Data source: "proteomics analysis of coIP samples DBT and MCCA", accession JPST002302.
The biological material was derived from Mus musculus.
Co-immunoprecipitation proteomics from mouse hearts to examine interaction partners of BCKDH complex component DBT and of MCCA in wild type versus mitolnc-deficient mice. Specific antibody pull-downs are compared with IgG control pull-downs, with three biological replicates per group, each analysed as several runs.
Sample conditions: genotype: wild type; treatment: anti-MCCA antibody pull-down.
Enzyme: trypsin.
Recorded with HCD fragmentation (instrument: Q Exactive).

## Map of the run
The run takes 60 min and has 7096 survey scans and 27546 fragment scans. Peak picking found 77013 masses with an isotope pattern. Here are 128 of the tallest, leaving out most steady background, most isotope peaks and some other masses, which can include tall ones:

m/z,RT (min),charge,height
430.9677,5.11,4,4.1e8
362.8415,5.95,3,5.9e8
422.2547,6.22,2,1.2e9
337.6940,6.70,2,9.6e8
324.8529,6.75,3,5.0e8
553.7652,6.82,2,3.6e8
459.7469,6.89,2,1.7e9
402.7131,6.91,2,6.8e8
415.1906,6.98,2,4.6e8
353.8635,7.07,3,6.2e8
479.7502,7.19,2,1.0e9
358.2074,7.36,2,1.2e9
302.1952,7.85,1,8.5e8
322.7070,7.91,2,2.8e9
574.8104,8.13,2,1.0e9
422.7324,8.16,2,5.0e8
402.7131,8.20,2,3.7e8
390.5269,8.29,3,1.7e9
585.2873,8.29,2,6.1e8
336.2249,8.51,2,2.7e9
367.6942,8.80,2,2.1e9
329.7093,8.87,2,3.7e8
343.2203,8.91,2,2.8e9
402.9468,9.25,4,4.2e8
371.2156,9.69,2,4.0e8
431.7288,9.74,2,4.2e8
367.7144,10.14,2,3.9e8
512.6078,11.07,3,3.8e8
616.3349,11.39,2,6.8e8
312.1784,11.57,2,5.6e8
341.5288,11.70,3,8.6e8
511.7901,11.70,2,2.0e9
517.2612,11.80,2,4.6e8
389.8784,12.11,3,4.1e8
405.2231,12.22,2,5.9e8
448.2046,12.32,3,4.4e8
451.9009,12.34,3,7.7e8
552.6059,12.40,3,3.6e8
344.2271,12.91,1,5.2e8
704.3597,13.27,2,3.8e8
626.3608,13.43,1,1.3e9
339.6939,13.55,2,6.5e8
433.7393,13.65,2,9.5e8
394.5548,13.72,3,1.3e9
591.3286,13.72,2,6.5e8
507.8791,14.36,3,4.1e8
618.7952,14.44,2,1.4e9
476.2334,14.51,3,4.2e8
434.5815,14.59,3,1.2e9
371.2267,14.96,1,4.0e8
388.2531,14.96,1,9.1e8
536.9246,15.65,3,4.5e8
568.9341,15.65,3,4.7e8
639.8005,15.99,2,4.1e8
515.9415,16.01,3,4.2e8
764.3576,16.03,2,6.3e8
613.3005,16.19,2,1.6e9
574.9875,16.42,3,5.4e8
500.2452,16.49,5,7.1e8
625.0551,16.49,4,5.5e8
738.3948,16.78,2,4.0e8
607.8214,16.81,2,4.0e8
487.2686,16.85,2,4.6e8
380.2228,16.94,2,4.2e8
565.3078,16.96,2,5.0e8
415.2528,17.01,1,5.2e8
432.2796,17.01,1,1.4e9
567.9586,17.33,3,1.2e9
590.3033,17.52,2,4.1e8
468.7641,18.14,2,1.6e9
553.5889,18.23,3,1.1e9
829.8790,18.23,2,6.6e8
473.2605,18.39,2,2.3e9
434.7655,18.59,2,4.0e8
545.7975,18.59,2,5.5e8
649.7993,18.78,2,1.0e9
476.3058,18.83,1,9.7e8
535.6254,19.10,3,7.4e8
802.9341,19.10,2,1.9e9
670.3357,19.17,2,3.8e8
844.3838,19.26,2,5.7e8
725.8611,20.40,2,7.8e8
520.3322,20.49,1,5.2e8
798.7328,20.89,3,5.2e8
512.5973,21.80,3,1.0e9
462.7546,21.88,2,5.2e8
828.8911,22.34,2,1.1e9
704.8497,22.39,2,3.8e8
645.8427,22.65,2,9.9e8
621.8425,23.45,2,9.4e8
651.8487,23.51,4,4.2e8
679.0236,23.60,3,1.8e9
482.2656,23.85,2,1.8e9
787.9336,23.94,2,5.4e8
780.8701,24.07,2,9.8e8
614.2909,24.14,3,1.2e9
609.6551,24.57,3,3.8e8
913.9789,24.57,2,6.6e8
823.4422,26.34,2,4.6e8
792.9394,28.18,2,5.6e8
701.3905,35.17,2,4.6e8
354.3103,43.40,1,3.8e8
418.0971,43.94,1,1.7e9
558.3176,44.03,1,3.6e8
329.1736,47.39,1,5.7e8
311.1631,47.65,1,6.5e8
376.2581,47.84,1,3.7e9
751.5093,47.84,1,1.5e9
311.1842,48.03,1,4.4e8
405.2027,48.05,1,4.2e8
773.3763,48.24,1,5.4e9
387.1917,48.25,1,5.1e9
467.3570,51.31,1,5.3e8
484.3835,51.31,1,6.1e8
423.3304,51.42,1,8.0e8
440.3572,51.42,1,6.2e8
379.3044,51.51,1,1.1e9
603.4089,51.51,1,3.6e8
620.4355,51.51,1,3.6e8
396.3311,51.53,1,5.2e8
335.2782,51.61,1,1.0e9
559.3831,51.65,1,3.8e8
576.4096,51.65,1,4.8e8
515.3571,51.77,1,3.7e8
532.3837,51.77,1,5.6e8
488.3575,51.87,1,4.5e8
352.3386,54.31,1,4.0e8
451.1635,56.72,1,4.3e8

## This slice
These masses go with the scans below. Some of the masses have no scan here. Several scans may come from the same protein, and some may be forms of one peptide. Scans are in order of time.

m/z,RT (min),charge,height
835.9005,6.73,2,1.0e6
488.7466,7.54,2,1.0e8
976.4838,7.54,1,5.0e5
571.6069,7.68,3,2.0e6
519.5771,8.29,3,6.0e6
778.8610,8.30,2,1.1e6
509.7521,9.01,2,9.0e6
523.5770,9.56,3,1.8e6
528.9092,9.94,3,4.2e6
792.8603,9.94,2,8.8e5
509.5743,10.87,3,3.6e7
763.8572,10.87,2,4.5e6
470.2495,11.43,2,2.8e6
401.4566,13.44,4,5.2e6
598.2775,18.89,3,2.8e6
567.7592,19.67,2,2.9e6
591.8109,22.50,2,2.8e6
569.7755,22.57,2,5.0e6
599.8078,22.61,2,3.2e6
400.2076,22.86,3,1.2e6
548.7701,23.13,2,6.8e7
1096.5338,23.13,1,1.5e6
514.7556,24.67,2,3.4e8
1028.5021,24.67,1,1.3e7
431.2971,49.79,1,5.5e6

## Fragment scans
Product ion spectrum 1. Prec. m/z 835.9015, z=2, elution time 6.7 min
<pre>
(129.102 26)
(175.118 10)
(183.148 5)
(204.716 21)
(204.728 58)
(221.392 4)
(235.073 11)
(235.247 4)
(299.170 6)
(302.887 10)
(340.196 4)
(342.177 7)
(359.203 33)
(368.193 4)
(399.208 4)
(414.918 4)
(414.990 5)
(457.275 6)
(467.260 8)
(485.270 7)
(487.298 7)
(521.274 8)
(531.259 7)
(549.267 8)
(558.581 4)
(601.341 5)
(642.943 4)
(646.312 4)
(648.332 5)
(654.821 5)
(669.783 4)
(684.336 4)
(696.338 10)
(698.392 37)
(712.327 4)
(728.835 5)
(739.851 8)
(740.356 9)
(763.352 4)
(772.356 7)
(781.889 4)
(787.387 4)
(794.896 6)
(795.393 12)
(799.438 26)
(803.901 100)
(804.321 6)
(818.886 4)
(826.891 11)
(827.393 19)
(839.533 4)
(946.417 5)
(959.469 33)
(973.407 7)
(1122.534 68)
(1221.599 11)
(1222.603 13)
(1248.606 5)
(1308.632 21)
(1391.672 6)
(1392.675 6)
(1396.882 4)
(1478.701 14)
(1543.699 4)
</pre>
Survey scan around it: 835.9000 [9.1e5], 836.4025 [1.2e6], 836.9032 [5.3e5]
Best candidate: KSM[Oxidation]SVYC[Carbamidomethyl]TPNKPSR (prob. 99%)
Source protein: Sarcoplasmic/endoplasmic reticulum calcium ATPase 2 (Atp2a2, O55143)
Explained peaks: 175.118 y1 | 359.203 y3 | 487.298 y4 | 601.341 y5 | 698.392 y6 | 799.438 y7 | 959.469 y8 | 1122.534 y9 | 1221.599 y10 | 1308.632 y11 | 654.821 y11(2+) | 549.267 b5 | 712.327 b6 | 973.407 b8 | 342.177 y3-NH3 | 646.312 y11-NH3(2+) | 1391.672 y12-CH4SO | 1478.701 y13-CH4SO | 299.170 b3-CH4SO | 485.270 b5-CH4SO | 531.259 b5-H2O | 648.332 b6-CH4SO | 1248.606 b11-CH4SO | 521.274 a5 | 684.336 a6 | 803.901 p-CH4SO(2+) | 826.891 p-H2O(2+) | 827.393 p-NH3(2+) | 235.073 internal-SM[Oxidation] | 340.196 internal-PNK | 1222.603 y10 iso1 | 1392.675 y12-CH4SO iso1

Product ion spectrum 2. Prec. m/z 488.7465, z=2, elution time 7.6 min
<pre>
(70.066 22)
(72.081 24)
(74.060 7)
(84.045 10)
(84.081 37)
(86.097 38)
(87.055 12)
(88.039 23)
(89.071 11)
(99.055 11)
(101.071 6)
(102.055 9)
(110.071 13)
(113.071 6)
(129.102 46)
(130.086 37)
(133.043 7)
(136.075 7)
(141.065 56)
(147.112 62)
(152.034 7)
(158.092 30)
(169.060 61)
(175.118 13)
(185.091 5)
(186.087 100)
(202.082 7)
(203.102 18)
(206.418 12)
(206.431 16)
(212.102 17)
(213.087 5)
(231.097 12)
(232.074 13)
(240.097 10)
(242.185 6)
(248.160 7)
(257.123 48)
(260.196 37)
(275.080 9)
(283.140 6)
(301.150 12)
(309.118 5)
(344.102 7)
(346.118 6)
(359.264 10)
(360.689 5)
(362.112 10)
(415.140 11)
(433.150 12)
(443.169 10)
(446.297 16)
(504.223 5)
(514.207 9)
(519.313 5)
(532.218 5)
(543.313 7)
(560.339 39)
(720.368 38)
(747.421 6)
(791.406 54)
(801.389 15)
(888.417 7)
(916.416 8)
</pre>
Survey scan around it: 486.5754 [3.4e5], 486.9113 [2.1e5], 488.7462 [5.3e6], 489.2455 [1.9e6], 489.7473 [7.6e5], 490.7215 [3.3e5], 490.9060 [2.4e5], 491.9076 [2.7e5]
Best candidate: ANAC[Carbamidomethyl]NSVIK (prob. 99%)
Source protein: Sarcoplasmic/endoplasmic reticulum calcium ATPase 2 (Atp2a2, O55143)
Explained peaks: 147.112 y1 | 260.196 y2 | 359.264 y3 | 446.297 y4 | 560.339 y5 | 720.368 y6 | 360.689 y6(2+) | 791.406 y7 | 186.087 b2 | 257.123 b3 | 129.102 y1-H2O | 130.086 y1-NH3 | 242.185 y2-H2O | 543.313 y5-NH3 | 888.417 y8-NH3 | 169.060 b2-NH3 | 240.097 b3-NH3 | 158.092 a2 | 202.082 internal-NS | 232.074 internal-AC[Carbamidomethyl] | 275.080 internal-C[Carbamidomethyl]N | 283.140 internal-NSV-H2O | 301.150 internal-NSV | 344.102 internal-C[Carbamidomethyl]NS-H2O | 346.118 internal-NAC[Carbamidomethyl] | 362.112 internal-C[Carbamidomethyl]NS | 433.150 internal-AC[Carbamidomethyl]NS | 72.081 imm. V | 84.081 imm. K-NH3 | 86.097 imm. L/I | 87.055 imm. N | 133.043 imm. C(cam)

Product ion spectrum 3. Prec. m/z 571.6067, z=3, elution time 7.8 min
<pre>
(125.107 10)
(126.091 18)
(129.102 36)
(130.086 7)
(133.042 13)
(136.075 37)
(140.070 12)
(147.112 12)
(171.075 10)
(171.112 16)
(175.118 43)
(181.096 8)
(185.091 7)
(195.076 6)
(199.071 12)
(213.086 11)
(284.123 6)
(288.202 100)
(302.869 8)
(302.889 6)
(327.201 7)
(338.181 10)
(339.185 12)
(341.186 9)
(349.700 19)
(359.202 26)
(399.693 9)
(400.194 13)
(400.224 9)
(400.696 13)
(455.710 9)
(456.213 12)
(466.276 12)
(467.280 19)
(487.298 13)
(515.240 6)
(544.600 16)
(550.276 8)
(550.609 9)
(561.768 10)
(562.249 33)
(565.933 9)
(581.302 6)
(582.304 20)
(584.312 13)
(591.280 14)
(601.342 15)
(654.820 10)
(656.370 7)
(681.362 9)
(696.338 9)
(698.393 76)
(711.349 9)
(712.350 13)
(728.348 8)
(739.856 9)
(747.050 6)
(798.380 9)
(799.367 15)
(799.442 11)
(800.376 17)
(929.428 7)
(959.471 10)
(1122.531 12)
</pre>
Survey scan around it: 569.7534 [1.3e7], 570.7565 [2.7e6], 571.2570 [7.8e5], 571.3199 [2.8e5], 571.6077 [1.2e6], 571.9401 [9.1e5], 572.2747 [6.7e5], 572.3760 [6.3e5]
Relative to scan 1, this peptide measures about 42.01 Da heavier. Recurring here: that scan's y3, y4, y5, y6, y7, y8, y9 and y11(2+). Moved by the same mass: scan 1's b5 to 591.280.
Best candidate: [Acetyl]-KSM[Oxidation]SVYC[Carbamidomethyl]TPNKPSR (prob. 85%)
Source protein: Sarcoplasmic/endoplasmic reticulum calcium ATPase 2 (Atp2a2, O55143)
Explained peaks: 175.118 y1 | 359.202 y3 | 487.298 y4 | 601.342 y5 | 698.393 y6 | 349.700 y6(2+) | 799.442 y7 | 400.224 y7(2+) | 959.471 y8 | 1122.531 y9 | 561.768 y9(2+) | 654.820 y11(2+) | 171.112 b1 | 591.280 b5 | 584.312 y5-NH3 | 681.362 y6-NH3 | 550.276 p-CH4SO(3+) | 565.933 p-NH3(3+) | 133.042 imm. C(cam) | 136.075 imm. Y | 550.609 p-CH4SO(3+) iso1

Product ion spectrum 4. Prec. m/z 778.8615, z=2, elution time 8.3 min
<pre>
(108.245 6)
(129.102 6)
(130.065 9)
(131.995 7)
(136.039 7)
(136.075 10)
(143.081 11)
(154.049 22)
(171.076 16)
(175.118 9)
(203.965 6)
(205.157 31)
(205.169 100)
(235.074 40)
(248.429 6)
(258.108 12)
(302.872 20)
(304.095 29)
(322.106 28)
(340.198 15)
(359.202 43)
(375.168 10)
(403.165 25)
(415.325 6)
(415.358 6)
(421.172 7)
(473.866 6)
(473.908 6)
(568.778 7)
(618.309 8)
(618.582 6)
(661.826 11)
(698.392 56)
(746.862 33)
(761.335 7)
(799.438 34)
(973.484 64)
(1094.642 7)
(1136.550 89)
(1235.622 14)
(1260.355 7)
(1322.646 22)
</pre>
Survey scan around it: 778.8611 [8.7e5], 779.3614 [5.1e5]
Against scan 1, the neutral mass is about 114.08 Da lighter. Recurring here: that scan's y1, y3, y6 and y7.
Best candidate: SM[Oxidation]SVYC[Propionamide]TPNKPSR (prob. 90%)
Source protein: Sarcoplasmic/endoplasmic reticulum calcium ATPase 2 (Atp2a2, O55143)
Explained peaks: 175.118 y1 | 359.202 y3 | 698.392 y6 | 799.438 y7 | 973.484 y8 | 1136.550 y9 | 568.778 y9(2+) | 1235.622 y10 | 618.309 y10(2+) | 1322.646 y11 | 661.826 y11(2+) | 235.074 b2 | 322.106 b3 | 421.172 b4 | 171.076 b2-CH4SO | 258.108 b3-CH4SO | 304.095 b3-H2O | 403.165 b4-H2O | 746.862 p-CH4SO(2+) | 340.198 internal-PNK | 136.075 imm. Y

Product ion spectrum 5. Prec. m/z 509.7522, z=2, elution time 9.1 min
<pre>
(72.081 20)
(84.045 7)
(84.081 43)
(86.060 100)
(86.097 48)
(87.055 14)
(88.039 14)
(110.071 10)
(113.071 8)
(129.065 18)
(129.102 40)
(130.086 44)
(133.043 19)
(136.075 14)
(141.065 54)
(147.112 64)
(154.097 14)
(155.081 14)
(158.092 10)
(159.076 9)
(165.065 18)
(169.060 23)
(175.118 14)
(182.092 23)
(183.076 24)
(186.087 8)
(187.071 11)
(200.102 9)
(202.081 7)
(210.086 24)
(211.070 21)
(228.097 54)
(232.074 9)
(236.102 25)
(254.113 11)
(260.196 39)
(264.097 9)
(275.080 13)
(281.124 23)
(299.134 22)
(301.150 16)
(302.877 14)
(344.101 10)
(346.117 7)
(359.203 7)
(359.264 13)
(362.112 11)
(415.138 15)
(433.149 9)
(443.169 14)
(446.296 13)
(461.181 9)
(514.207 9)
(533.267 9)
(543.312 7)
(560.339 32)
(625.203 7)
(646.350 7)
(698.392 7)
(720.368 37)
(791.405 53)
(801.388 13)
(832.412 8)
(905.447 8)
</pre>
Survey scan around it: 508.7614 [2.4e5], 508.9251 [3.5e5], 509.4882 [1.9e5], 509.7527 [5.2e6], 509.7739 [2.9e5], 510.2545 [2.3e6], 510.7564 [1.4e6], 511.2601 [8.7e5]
Relative to scan 2, this peptide measures about 42.01 Da heavier. Shared peaks include scan 2's y1, y2, y3, y4, y5, y6 and y7. Shifted by that mass: that scan's b2 to 228.097, b3 to 299.134.
Best candidate: [Acetyl]-ANAC[Carbamidomethyl]NSVIK (prob. 80%)
Source protein: Sarcoplasmic/endoplasmic reticulum calcium ATPase 2 (Atp2a2, O55143), if the peptide is right
Explained peaks: 147.112 y1 | 260.196 y2 | 359.264 y3 | 446.296 y4 | 560.339 y5 | 720.368 y6 | 791.405 y7 | 905.447 y8 | 228.097 b2 | 299.134 b3 | 129.102 y1-H2O | 130.086 y1-NH3 | 543.312 y5-NH3 | 210.086 b2-H2O | 211.070 b2-NH3 | 281.124 b3-H2O | 86.060 a1 | 200.102 a2 | 158.092 internal-NA-CO | 186.087 internal-NA | 202.081 internal-NS | 232.074 internal-AC[Carbamidomethyl] | 275.080 internal-C[Carbamidomethyl]N | 301.150 internal-NSV | 344.101 internal-C[Carbamidomethyl]NS-H2O | 346.117 internal-NAC[Carbamidomethyl] | 362.112 internal-C[Carbamidomethyl]NS | 433.149 internal-AC[Carbamidomethyl]NS | 461.181 internal-C[Carbamidomethyl]NSV | 72.081 imm. V | 84.081 imm. K-NH3 | 86.097 imm. L/I | 87.055 imm. N | 133.043 imm. C(cam)

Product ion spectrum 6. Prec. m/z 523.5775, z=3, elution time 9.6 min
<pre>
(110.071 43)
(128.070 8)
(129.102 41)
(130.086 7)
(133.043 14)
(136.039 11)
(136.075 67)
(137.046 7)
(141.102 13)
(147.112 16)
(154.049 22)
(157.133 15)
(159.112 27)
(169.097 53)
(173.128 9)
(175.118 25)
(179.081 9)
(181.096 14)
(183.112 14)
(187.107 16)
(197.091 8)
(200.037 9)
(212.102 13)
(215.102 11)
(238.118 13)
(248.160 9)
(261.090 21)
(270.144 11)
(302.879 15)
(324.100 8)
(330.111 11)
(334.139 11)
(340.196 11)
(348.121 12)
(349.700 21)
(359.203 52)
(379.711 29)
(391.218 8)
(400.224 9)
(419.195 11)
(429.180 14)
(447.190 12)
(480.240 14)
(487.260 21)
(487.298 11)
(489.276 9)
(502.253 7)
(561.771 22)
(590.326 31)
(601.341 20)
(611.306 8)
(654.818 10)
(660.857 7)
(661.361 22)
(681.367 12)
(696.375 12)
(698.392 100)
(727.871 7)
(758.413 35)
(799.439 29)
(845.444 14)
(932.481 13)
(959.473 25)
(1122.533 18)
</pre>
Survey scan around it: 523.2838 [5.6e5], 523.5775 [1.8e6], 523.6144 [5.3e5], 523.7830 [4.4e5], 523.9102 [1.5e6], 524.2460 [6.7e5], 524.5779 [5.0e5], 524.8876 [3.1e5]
Relative to scan 4, the neutral mass is about 12.00 Da heavier. Shared peaks include scan 4's y1, y3, y6 and y7.
Best candidate: [Delta:H(2)C(2)]-SM[Oxidation]SVYC[Carbamidomethyl]TPNKPSR (prob. 90%)
Source protein: Sarcoplasmic/endoplasmic reticulum calcium ATPase 2 (Atp2a2, O55143)
Explained peaks: 175.118 y1 | 359.203 y3 | 487.298 y4 | 601.341 y5 | 698.392 y6 | 349.700 y6(2+) | 799.439 y7 | 400.224 y7(2+) | 959.473 y8 | 480.240 y8(2+) | 1122.533 y9 | 561.771 y9(2+) | 611.306 y10(2+) | 654.818 y11(2+) | 261.090 b2 | 348.121 b3 | 447.190 b4 | 681.367 y6-NH3 | 391.218 y7-H2O(2+) | 197.091 b2-CH4SO | 330.111 b3-H2O | 429.180 b4-H2O | 419.195 a4 | 159.112 internal-SV-CO | 169.097 internal-SV-H2O | 187.107 internal-SV | 212.102 internal-PN | 324.100 internal-YC[Carbamidomethyl] | 340.196 internal-PNK | 133.043 imm. C(cam) | 136.075 imm. Y

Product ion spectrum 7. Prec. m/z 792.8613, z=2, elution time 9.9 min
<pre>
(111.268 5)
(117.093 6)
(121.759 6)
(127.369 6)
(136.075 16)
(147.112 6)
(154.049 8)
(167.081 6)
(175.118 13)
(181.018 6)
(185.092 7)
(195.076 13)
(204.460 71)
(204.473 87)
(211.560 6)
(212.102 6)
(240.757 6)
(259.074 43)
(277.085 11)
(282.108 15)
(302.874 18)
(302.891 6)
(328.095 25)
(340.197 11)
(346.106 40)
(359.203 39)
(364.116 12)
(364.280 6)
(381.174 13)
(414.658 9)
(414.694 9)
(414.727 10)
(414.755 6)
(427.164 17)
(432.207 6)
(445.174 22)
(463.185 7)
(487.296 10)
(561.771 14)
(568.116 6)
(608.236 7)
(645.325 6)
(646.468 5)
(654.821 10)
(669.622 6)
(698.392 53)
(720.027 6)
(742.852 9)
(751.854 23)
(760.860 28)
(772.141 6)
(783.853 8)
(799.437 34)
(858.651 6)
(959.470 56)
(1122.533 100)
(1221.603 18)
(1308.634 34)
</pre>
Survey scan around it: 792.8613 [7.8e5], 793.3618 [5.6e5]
Against scan 3, the neutral mass is about 128.09 Da lighter. Shared peaks include scan 3's y3, y4, y6, y7, y8, y9, y9(2+) and y11(2+). Moved by the same mass: that scan's b5 to 463.185 (b4 here).
Best candidate: [Acetyl]-SM[Oxidation]SVYC[Carbamidomethyl]TPNKPSR (prob. 90%)
Source protein: Sarcoplasmic/endoplasmic reticulum calcium ATPase 2 (Atp2a2, O55143)
Explained peaks: 175.118 y1 | 359.203 y3 | 487.296 y4 | 698.392 y6 | 799.437 y7 | 959.470 y8 | 1122.533 y9 | 561.771 y9(2+) | 1221.603 y10 | 1308.634 y11 | 654.821 y11(2+) | 277.085 b2 | 364.116 b3 | 463.185 b4 | 259.074 b2-H2O | 346.106 b3-H2O | 445.174 b4-H2O | 608.236 b5-H2O | 760.860 p-CH4SO(2+) | 783.853 p-H2O(2+) | 167.081 internal-PS-H2O | 185.092 internal-PS | 212.102 internal-PN | 340.197 internal-PNK | 136.075 imm. Y

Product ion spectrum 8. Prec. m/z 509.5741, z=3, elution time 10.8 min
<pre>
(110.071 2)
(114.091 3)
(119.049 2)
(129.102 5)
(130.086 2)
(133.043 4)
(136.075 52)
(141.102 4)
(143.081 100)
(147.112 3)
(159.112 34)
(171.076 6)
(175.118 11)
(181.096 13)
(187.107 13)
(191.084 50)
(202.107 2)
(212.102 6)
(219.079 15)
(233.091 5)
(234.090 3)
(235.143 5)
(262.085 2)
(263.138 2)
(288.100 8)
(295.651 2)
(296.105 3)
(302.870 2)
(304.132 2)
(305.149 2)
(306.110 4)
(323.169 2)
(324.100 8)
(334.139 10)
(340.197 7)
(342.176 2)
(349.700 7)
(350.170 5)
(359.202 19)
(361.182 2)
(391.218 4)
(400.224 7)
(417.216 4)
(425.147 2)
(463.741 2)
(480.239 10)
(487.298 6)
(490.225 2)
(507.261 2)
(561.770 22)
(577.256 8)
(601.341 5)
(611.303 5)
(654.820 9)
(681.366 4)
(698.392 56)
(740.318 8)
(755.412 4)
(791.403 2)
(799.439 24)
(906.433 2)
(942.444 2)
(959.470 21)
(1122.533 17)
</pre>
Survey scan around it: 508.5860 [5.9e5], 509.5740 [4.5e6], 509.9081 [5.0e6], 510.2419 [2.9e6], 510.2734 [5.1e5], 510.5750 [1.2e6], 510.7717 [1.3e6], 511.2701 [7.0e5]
Compared with scan 4, the neutral mass is about 30.01 Da lighter. Recurring here: that scan's y1, y3, y6 and y7.
Best candidate: SMSVYC[Carbamidomethyl]TPNKPSR (prob. 99%)
Source protein: Sarcoplasmic/endoplasmic reticulum calcium ATPase 2 (Atp2a2, O55143)
Explained peaks: 175.118 y1 | 359.202 y3 | 487.298 y4 | 601.341 y5 | 698.392 y6 | 349.700 y6(2+) | 799.439 y7 | 400.224 y7(2+) | 959.470 y8 | 480.239 y8(2+) | 1122.533 y9 | 561.770 y9(2+) | 611.303 y10(2+) | 654.820 y11(2+) | 219.079 b2 | 306.110 b3 | 342.176 y3-NH3 | 681.366 y6-NH3 | 391.218 y7-H2O(2+) | 942.444 y8-NH3 | 288.100 b3-H2O | 191.084 a2 | 159.112 internal-SV-CO | 187.107 internal-SV | 212.102 internal-PN | 234.090 internal-C[Carbamidomethyl]T-CO | 235.143 internal-VY-CO | 262.085 internal-C[Carbamidomethyl]T | 263.138 internal-VY | 296.105 internal-YC[Carbamidomethyl]-CO | 324.100 internal-YC[Carbamidomethyl] | 340.197 internal-PNK | 350.170 internal-SVY | 425.147 internal-YC[Carbamidomethyl]T | 133.043 imm. C(cam) | 136.075 imm. Y

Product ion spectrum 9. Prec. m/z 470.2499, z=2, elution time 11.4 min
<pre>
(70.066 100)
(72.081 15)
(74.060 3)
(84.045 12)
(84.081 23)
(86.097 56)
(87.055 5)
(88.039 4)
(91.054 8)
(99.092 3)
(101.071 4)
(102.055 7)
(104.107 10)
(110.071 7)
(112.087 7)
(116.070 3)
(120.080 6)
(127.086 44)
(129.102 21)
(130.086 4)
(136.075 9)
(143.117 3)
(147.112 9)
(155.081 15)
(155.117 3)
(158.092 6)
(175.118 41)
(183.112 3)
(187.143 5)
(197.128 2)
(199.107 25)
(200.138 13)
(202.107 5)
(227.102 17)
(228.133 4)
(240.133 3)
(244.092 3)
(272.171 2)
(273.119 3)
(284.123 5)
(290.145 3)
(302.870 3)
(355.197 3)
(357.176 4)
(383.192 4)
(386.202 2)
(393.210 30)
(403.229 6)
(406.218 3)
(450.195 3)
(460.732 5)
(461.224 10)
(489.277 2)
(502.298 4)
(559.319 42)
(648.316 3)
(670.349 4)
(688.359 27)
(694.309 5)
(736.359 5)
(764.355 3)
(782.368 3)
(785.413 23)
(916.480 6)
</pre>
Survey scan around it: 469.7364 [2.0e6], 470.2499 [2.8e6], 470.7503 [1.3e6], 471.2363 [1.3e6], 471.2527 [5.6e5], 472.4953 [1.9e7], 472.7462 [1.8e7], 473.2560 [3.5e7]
Best candidate: [Delta:H(2)C(2)]-GAPEGVIDR (prob. 85%)
Source protein: Sarcoplasmic/endoplasmic reticulum calcium ATPase 2 (Atp2a2, O55143) (or a close relative)
Explained peaks: 175.118 y1 | 290.145 y2 | 403.229 y3 | 502.298 y4 | 559.319 y5 | 688.359 y6 | 785.413 y7 | 393.210 y7(2+) | 84.045 b1 | 155.081 b2 | 158.092 y1-NH3 | 273.119 y2-NH3 | 386.202 y3-NH3 | 670.349 y6-H2O | 127.086 a2 | 199.107 internal-PE-CO | 227.102 internal-PE | 284.123 internal-PEG | 383.192 internal-PEGV | 70.066 imm. P | 72.081 imm. V | 86.097 imm. L/I | 88.039 imm. D | 102.055 imm. E | 112.087 imm. R-NH3

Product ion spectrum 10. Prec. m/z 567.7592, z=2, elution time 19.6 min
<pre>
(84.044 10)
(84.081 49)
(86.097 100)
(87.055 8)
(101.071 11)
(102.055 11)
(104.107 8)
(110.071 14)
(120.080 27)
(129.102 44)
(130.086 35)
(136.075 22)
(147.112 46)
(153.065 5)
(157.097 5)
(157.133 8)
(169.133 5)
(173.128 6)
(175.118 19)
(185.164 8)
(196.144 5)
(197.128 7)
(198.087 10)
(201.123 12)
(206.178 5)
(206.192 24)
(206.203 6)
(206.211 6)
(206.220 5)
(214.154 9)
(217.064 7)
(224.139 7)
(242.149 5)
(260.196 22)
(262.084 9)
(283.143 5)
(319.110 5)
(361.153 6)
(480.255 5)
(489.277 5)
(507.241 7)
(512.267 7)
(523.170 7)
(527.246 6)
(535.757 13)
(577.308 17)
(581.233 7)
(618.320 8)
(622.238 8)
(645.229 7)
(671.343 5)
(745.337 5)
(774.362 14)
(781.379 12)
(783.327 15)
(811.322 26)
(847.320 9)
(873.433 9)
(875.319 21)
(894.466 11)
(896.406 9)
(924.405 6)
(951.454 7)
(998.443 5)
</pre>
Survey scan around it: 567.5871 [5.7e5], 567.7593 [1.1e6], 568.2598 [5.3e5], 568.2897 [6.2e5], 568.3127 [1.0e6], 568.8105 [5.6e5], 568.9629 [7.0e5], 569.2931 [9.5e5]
Best candidate: M[Oxidation]NVFDTELK with a sodium ion in place of a proton (+21.982 Da); the site is not settled (prob. 90%)
Source protein: Sarcoplasmic/endoplasmic reticulum calcium ATPase 2 (Atp2a2, O55143)
Explained peaks: 147.112 y1 | 260.196 y2 | 774.362 y6 | 873.433 y7 | 262.084 b2 | 361.153 b3 | 645.229 b5 | 875.319 b7 | 129.102 y1-H2O | 130.086 y1-NH3 | 198.087 b2-CH4SO | 581.233 b5-CH4SO | 811.322 b7-CH4SO | 924.405 b8-CH4SO | 847.320 a7 | 535.757 p-CH4SO(2+) | 84.044 imm. E-H2O | 84.081 imm. K-NH3 | 86.097 imm. L/I | 87.055 imm. N | 102.055 imm. E | 120.080 imm. F

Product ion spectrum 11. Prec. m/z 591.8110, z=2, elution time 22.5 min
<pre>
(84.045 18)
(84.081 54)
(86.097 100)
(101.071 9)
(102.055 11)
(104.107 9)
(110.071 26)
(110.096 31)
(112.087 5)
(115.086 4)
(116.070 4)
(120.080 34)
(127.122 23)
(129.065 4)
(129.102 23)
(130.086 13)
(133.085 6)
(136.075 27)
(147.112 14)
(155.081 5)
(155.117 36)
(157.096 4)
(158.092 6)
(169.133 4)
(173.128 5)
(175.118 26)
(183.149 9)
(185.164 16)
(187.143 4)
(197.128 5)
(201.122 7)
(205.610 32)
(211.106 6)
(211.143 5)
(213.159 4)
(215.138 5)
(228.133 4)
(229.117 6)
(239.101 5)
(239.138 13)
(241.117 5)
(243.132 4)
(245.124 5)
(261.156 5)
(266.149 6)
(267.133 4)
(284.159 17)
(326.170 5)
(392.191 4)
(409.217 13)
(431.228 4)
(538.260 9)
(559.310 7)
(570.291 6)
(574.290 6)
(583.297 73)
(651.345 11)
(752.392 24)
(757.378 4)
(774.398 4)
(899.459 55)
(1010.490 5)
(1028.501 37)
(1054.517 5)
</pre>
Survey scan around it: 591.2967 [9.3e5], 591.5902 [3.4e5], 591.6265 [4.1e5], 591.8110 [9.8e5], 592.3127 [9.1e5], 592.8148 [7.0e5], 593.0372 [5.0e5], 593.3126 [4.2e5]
Best candidate: [Delta:H(2)C(2)]-KEFTLEFSR (prob. 90%)
Source protein: Sarcoplasmic/endoplasmic reticulum calcium ATPase 2 (Atp2a2, O55143) (or a close relative)
Explained peaks: 175.118 y1 | 409.217 y3 | 538.260 y4 | 651.345 y5 | 752.392 y6 | 899.459 y7 | 1028.501 y8 | 155.117 b1 | 284.159 b2 | 431.228 b3 | 774.398 b6 | 158.092 y1-NH3 | 245.124 y2-NH3 | 392.191 y3-NH3 | 1010.490 y8-H2O | 266.149 b2-H2O | 267.133 b2-NH3 | 757.378 b6-NH3 | 127.122 a1 | 583.297 p-NH3(2+) | 187.143 internal-TL-CO | 197.128 internal-TL-H2O | 215.138 internal-TL | 243.132 internal-LE | 84.045 imm. E-H2O | 84.081 imm. K-NH3 | 86.097 imm. L/I | 102.055 imm. E | 112.087 imm. R-NH3 | 120.080 imm. F

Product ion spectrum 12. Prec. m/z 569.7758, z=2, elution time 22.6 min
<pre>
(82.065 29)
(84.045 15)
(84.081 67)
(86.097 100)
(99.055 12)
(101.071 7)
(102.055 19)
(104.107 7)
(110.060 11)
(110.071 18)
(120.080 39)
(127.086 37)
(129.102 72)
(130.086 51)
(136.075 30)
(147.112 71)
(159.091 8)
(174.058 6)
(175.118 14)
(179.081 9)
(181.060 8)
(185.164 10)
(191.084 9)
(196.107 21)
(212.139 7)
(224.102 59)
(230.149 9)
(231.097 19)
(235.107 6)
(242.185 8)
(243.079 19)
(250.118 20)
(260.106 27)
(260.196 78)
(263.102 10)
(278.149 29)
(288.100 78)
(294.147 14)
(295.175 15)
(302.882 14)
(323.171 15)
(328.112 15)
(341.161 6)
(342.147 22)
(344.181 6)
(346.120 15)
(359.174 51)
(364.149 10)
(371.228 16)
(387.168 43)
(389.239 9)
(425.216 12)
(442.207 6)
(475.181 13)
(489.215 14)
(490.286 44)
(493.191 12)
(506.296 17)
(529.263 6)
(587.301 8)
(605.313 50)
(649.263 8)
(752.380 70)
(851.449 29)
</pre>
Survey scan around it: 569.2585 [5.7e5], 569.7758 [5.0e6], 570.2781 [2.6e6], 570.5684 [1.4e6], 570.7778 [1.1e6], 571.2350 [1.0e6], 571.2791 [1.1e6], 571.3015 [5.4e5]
Compared with scan 10, the neutral mass is about 4.03 Da heavier. Recurring here: scan 10's y1 and y2. Moved by the same mass: that scan's b5 to 649.263.
Best candidate: [Delta:H(2)C(2)]-M[Oxidation]NVFDTELK (prob. 90%)
Source protein: Sarcoplasmic/endoplasmic reticulum calcium ATPase 2 (Atp2a2, O55143)
Explained peaks: 147.112 y1 | 260.196 y2 | 389.239 y3 | 490.286 y4 | 605.313 y5 | 752.380 y6 | 851.449 y7 | 174.058 b1 | 288.100 b2 | 387.168 b3 | 649.263 b5 | 129.102 y1-H2O | 130.086 y1-NH3 | 242.185 y2-H2O | 371.228 y3-H2O | 587.301 y5-H2O | 224.102 b2-CH4SO | 323.171 b3-CH4SO | 260.106 a2 | 359.174 a3 | 231.097 internal-TE | 235.107 internal-FD-CO | 263.102 internal-FD | 328.112 internal-DTE-H2O | 344.181 internal-TEL | 346.120 internal-DTE | 364.149 internal-FDT | 493.191 internal-FDTE | 84.045 imm. E-H2O | 84.081 imm. K-NH3 | 86.097 imm. L/I | 102.055 imm. E | 120.080 imm. F

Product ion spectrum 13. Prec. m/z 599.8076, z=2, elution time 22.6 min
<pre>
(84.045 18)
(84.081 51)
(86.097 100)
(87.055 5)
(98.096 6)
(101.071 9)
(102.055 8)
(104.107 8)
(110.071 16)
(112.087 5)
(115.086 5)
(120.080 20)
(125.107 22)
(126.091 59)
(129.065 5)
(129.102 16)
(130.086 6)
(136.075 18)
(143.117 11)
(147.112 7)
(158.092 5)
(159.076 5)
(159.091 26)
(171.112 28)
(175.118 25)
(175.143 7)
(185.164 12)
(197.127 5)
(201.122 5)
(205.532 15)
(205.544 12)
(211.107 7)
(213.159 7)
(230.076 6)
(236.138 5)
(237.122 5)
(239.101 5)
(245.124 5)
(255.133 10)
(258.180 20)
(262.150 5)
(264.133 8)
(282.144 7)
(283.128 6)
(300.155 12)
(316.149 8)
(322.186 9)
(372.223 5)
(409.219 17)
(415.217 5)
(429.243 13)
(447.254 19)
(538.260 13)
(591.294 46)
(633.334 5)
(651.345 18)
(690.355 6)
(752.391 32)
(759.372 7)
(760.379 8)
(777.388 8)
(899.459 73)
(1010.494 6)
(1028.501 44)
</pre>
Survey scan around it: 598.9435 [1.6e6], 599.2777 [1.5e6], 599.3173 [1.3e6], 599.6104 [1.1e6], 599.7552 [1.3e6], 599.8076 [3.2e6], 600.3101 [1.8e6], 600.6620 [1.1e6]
Against scan 11, the neutral mass is about 15.99 Da heavier. The peaks in common include that scan's y1, y3, y4, y5, y6, y7 and y8. Shifted by that mass: that scan's b1 to 171.112, b2 to 300.155.
Best candidate: [Acetyl]-KEFTLEFSR (prob. 90%)
Source protein: Sarcoplasmic/endoplasmic reticulum calcium ATPase 2 (Atp2a2, O55143) (or a close relative)
Explained peaks: 175.118 y1 | 262.150 y2 | 409.219 y3 | 538.260 y4 | 651.345 y5 | 752.391 y6 | 899.459 y7 | 1028.501 y8 | 171.112 b1 | 300.155 b2 | 158.092 y1-NH3 | 245.124 y2-NH3 | 633.334 y5-H2O | 1010.494 y8-H2O | 282.144 b2-H2O | 283.128 b2-NH3 | 143.117 a1 | 591.294 p-NH3(2+) | 84.045 imm. E-H2O | 84.081 imm. K-NH3 | 86.097 imm. L/I | 102.055 imm. E | 112.087 imm. R-NH3 | 120.080 imm. F

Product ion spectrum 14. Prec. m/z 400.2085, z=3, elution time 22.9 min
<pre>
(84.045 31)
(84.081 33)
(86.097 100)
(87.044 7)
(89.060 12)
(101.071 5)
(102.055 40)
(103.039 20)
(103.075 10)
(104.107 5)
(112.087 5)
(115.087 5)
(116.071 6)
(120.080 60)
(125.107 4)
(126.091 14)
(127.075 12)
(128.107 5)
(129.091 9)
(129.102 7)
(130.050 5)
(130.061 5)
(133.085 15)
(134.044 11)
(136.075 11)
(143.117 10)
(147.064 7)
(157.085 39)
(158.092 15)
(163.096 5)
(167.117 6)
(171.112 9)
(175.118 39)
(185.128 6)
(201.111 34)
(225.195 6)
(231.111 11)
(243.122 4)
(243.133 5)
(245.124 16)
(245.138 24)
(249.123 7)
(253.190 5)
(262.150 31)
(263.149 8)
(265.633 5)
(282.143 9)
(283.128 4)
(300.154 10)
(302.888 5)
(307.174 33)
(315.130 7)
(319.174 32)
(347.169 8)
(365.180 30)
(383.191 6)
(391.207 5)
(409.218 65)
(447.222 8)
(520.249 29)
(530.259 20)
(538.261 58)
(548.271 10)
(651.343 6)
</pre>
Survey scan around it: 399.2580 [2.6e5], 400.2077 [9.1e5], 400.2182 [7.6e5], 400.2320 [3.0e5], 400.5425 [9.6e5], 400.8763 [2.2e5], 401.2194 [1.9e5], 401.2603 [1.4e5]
The same neutral mass as scan 13, in a different charge state and at about the same time. Recurring here: scan 13's b1, b2, y1, y2, y3, y4 and y5.
Best candidate: [Acetyl]-KEFTLEFSR (prob. 90%)
Source protein: Sarcoplasmic/endoplasmic reticulum calcium ATPase 2 (Atp2a2, O55143) (or a close relative)
Explained peaks: 175.118 y1 | 262.150 y2 | 409.218 y3 | 538.261 y4 | 651.343 y5 | 171.112 b1 | 300.154 b2 | 447.222 b3 | 548.271 b4 | 158.092 y1-NH3 | 245.124 y2-NH3 | 391.207 y3-H2O | 520.249 y4-H2O | 282.143 b2-H2O | 283.128 b2-NH3 | 530.259 b4-H2O | 265.633 b4-H2O(2+) | 143.117 a1 | 231.111 internal-FT-H2O | 243.133 internal-LE | 249.123 internal-FT | 84.045 imm. E-H2O | 84.081 imm. K-NH3 | 86.097 imm. L/I | 102.055 imm. E | 112.087 imm. R-NH3 | 120.080 imm. F

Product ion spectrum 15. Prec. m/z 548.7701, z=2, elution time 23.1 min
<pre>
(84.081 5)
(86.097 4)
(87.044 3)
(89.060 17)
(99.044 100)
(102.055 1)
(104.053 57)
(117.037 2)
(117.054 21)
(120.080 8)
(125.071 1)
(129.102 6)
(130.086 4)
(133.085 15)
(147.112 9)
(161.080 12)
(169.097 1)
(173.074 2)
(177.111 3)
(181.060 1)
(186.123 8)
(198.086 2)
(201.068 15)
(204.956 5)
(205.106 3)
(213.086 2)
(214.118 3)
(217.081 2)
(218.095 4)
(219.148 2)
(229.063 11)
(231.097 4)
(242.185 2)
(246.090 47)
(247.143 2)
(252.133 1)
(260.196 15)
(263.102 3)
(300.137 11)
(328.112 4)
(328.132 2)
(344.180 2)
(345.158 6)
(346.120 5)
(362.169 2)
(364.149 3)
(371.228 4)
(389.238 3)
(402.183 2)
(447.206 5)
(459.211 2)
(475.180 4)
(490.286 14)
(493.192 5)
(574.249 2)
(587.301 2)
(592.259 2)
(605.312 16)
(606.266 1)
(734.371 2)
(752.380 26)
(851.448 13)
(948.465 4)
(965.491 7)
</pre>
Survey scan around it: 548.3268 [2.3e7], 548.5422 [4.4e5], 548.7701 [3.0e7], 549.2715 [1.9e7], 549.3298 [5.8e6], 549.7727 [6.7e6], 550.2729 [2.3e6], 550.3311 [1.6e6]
Compared with scan 12, this peptide measures about 42.01 Da lighter. Recurring here: scan 12's y1, y2, y3, y4, y5, y6 and y7. Moved by the same mass: that scan's b2 to 246.090, b3 to 345.158.
Best candidate: MNVFDTELK (prob. 99%)
Source protein: Sarcoplasmic/endoplasmic reticulum calcium ATPase 2 (Atp2a2, O55143)
Explained peaks: 147.112 y1 | 260.196 y2 | 389.238 y3 | 490.286 y4 | 605.312 y5 | 752.380 y6 | 851.448 y7 | 965.491 y8 | 246.090 b2 | 345.158 b3 | 129.102 y1-H2O | 130.086 y1-NH3 | 242.185 y2-H2O | 371.228 y3-H2O | 587.301 y5-H2O | 734.371 y6-H2O | 948.465 y8-NH3 | 229.063 b2-NH3 | 328.132 b3-NH3 | 218.095 a2 | 186.123 internal-NV-CO | 213.086 internal-TE-H2O | 214.118 internal-NV | 217.081 internal-DT | 219.148 internal-VF-CO | 231.097 internal-TE | 247.143 internal-VF | 263.102 internal-FD | 344.180 internal-TEL | 362.169 internal-VFD | 364.149 internal-FDT | 459.211 internal-DTEL | 493.192 internal-FDTE | 84.081 imm. K-NH3 | 86.097 imm. L/I | 102.055 imm. E | 104.053 imm. M | 120.080 imm. F

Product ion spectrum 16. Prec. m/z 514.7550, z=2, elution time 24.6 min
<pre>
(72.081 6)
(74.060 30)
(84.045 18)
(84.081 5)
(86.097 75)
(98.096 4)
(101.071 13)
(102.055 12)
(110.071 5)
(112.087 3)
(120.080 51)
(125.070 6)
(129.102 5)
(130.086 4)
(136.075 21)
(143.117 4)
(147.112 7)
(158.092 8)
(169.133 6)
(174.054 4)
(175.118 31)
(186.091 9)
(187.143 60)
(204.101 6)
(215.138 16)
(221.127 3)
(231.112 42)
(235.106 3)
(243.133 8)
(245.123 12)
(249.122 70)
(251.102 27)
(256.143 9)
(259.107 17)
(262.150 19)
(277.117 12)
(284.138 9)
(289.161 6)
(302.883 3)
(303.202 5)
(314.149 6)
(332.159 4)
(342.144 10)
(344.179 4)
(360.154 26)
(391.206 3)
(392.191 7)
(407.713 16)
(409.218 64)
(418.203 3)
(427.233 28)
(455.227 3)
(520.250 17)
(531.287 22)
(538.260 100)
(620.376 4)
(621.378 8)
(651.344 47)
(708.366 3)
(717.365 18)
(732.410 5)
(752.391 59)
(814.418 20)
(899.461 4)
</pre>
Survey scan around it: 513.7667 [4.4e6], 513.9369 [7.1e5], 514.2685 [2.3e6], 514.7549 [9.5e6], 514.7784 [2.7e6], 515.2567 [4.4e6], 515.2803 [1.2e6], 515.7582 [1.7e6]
Relative to scan 11, this peptide measures about 154.11 Da lighter. Recurring here: that scan's y1, y3, y4, y5, y6 and y7. Shifted by that mass: that scan's b3 to 277.117 (b2 here).
Best candidate: EFTLEFSR (prob. 99%)
Source protein: Sarcoplasmic/endoplasmic reticulum calcium ATPase 2 (Atp2a2, O55143) (or a close relative)
Explained peaks: 175.118 y1 | 262.150 y2 | 409.218 y3 | 538.260 y4 | 651.344 y5 | 752.391 y6 | 899.461 y7 | 277.117 b2 | 158.092 y1-NH3 | 245.123 y2-NH3 | 391.206 y3-H2O | 392.191 y3-NH3 | 520.250 y4-H2O | 259.107 b2-H2O | 360.154 b3-H2O | 102.055 a1 | 249.122 a2 | 235.106 internal-FS | 243.133 internal-LE | 344.179 internal-TLE | 74.060 imm. T | 84.045 imm. E-H2O | 86.097 imm. L/I | 112.087 imm. R-NH3 | 120.080 imm. F
Probably mixed in: TIPWLENR [z=2] - 215.138 b2 | 289.161 y2 | 418.203 y3 | 531.287 y4 | 717.365 y5 | 814.418 y6

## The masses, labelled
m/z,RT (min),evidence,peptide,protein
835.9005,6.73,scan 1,KSM[Oxidation]SVYC[Carbamidomethyl]TPNKPSR,Atp2a2
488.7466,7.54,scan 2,ANAC[Carbamidomethyl]NSVIK,Atp2a2
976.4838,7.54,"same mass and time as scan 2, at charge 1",ANAC[Carbamidomethyl]NSVIK,Atp2a2
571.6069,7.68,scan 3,[Acetyl]-KSM[Oxidation]SVYC[Carbamidomethyl]TPNKPSR,Atp2a2
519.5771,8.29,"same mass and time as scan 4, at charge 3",SM[Oxidation]SVYC[Propionamide]TPNKPSR,Atp2a2
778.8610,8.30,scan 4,SM[Oxidation]SVYC[Propionamide]TPNKPSR,Atp2a2
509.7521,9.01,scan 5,[Acetyl]-ANAC[Carbamidomethyl]NSVIK (uncertain),"Atp2a2, if the peptide is right"
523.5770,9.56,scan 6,[Delta:H(2)C(2)]-SM[Oxidation]SVYC[Carbamidomethyl]TPNKPSR,Atp2a2
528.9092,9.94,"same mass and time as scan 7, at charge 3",[Acetyl]-SM[Oxidation]SVYC[Carbamidomethyl]TPNKPSR,Atp2a2
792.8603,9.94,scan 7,[Acetyl]-SM[Oxidation]SVYC[Carbamidomethyl]TPNKPSR,Atp2a2
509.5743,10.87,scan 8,SMSVYC[Carbamidomethyl]TPNKPSR,Atp2a2
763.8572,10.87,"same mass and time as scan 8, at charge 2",SMSVYC[Carbamidomethyl]TPNKPSR,Atp2a2
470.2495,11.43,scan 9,[Delta:H(2)C(2)]-GAPEGVIDR,Atp2a2 (or a close relative)
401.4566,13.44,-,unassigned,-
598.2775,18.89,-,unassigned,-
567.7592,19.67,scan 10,"M[Oxidation]NVFDTELK and a sodium ion in place of a proton (+21.982 Da), position not fixed by the fragments",Atp2a2
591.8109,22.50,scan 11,[Delta:H(2)C(2)]-KEFTLEFSR,Atp2a2 (or a close relative)
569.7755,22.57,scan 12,[Delta:H(2)C(2)]-M[Oxidation]NVFDTELK,Atp2a2
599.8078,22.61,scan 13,[Acetyl]-KEFTLEFSR,Atp2a2 (or a close relative)
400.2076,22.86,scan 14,[Acetyl]-KEFTLEFSR,Atp2a2 (or a close relative)
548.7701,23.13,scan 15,MNVFDTELK,Atp2a2
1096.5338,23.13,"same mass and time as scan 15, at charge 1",MNVFDTELK,Atp2a2
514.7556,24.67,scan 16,EFTLEFSR,Atp2a2 (or a close relative)
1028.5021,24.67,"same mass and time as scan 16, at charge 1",EFTLEFSR,Atp2a2 (or a close relative)
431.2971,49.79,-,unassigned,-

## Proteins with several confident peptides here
- Scans 1, 2, 3, 4, 6, 7, 8, 9, 10, 11, 12, 13, 14, 15 and 16: 7 peptides of Sarcoplasmic/endoplasmic reticulum calcium ATPase 2 (Atp2a2, O55143). These scans cover residues 452-460, 468-476, 481-489, 492-505 and 515-523 of its 1044 residues. 3 of the peptides could also come from a close relative. Scan 5 may belong here too.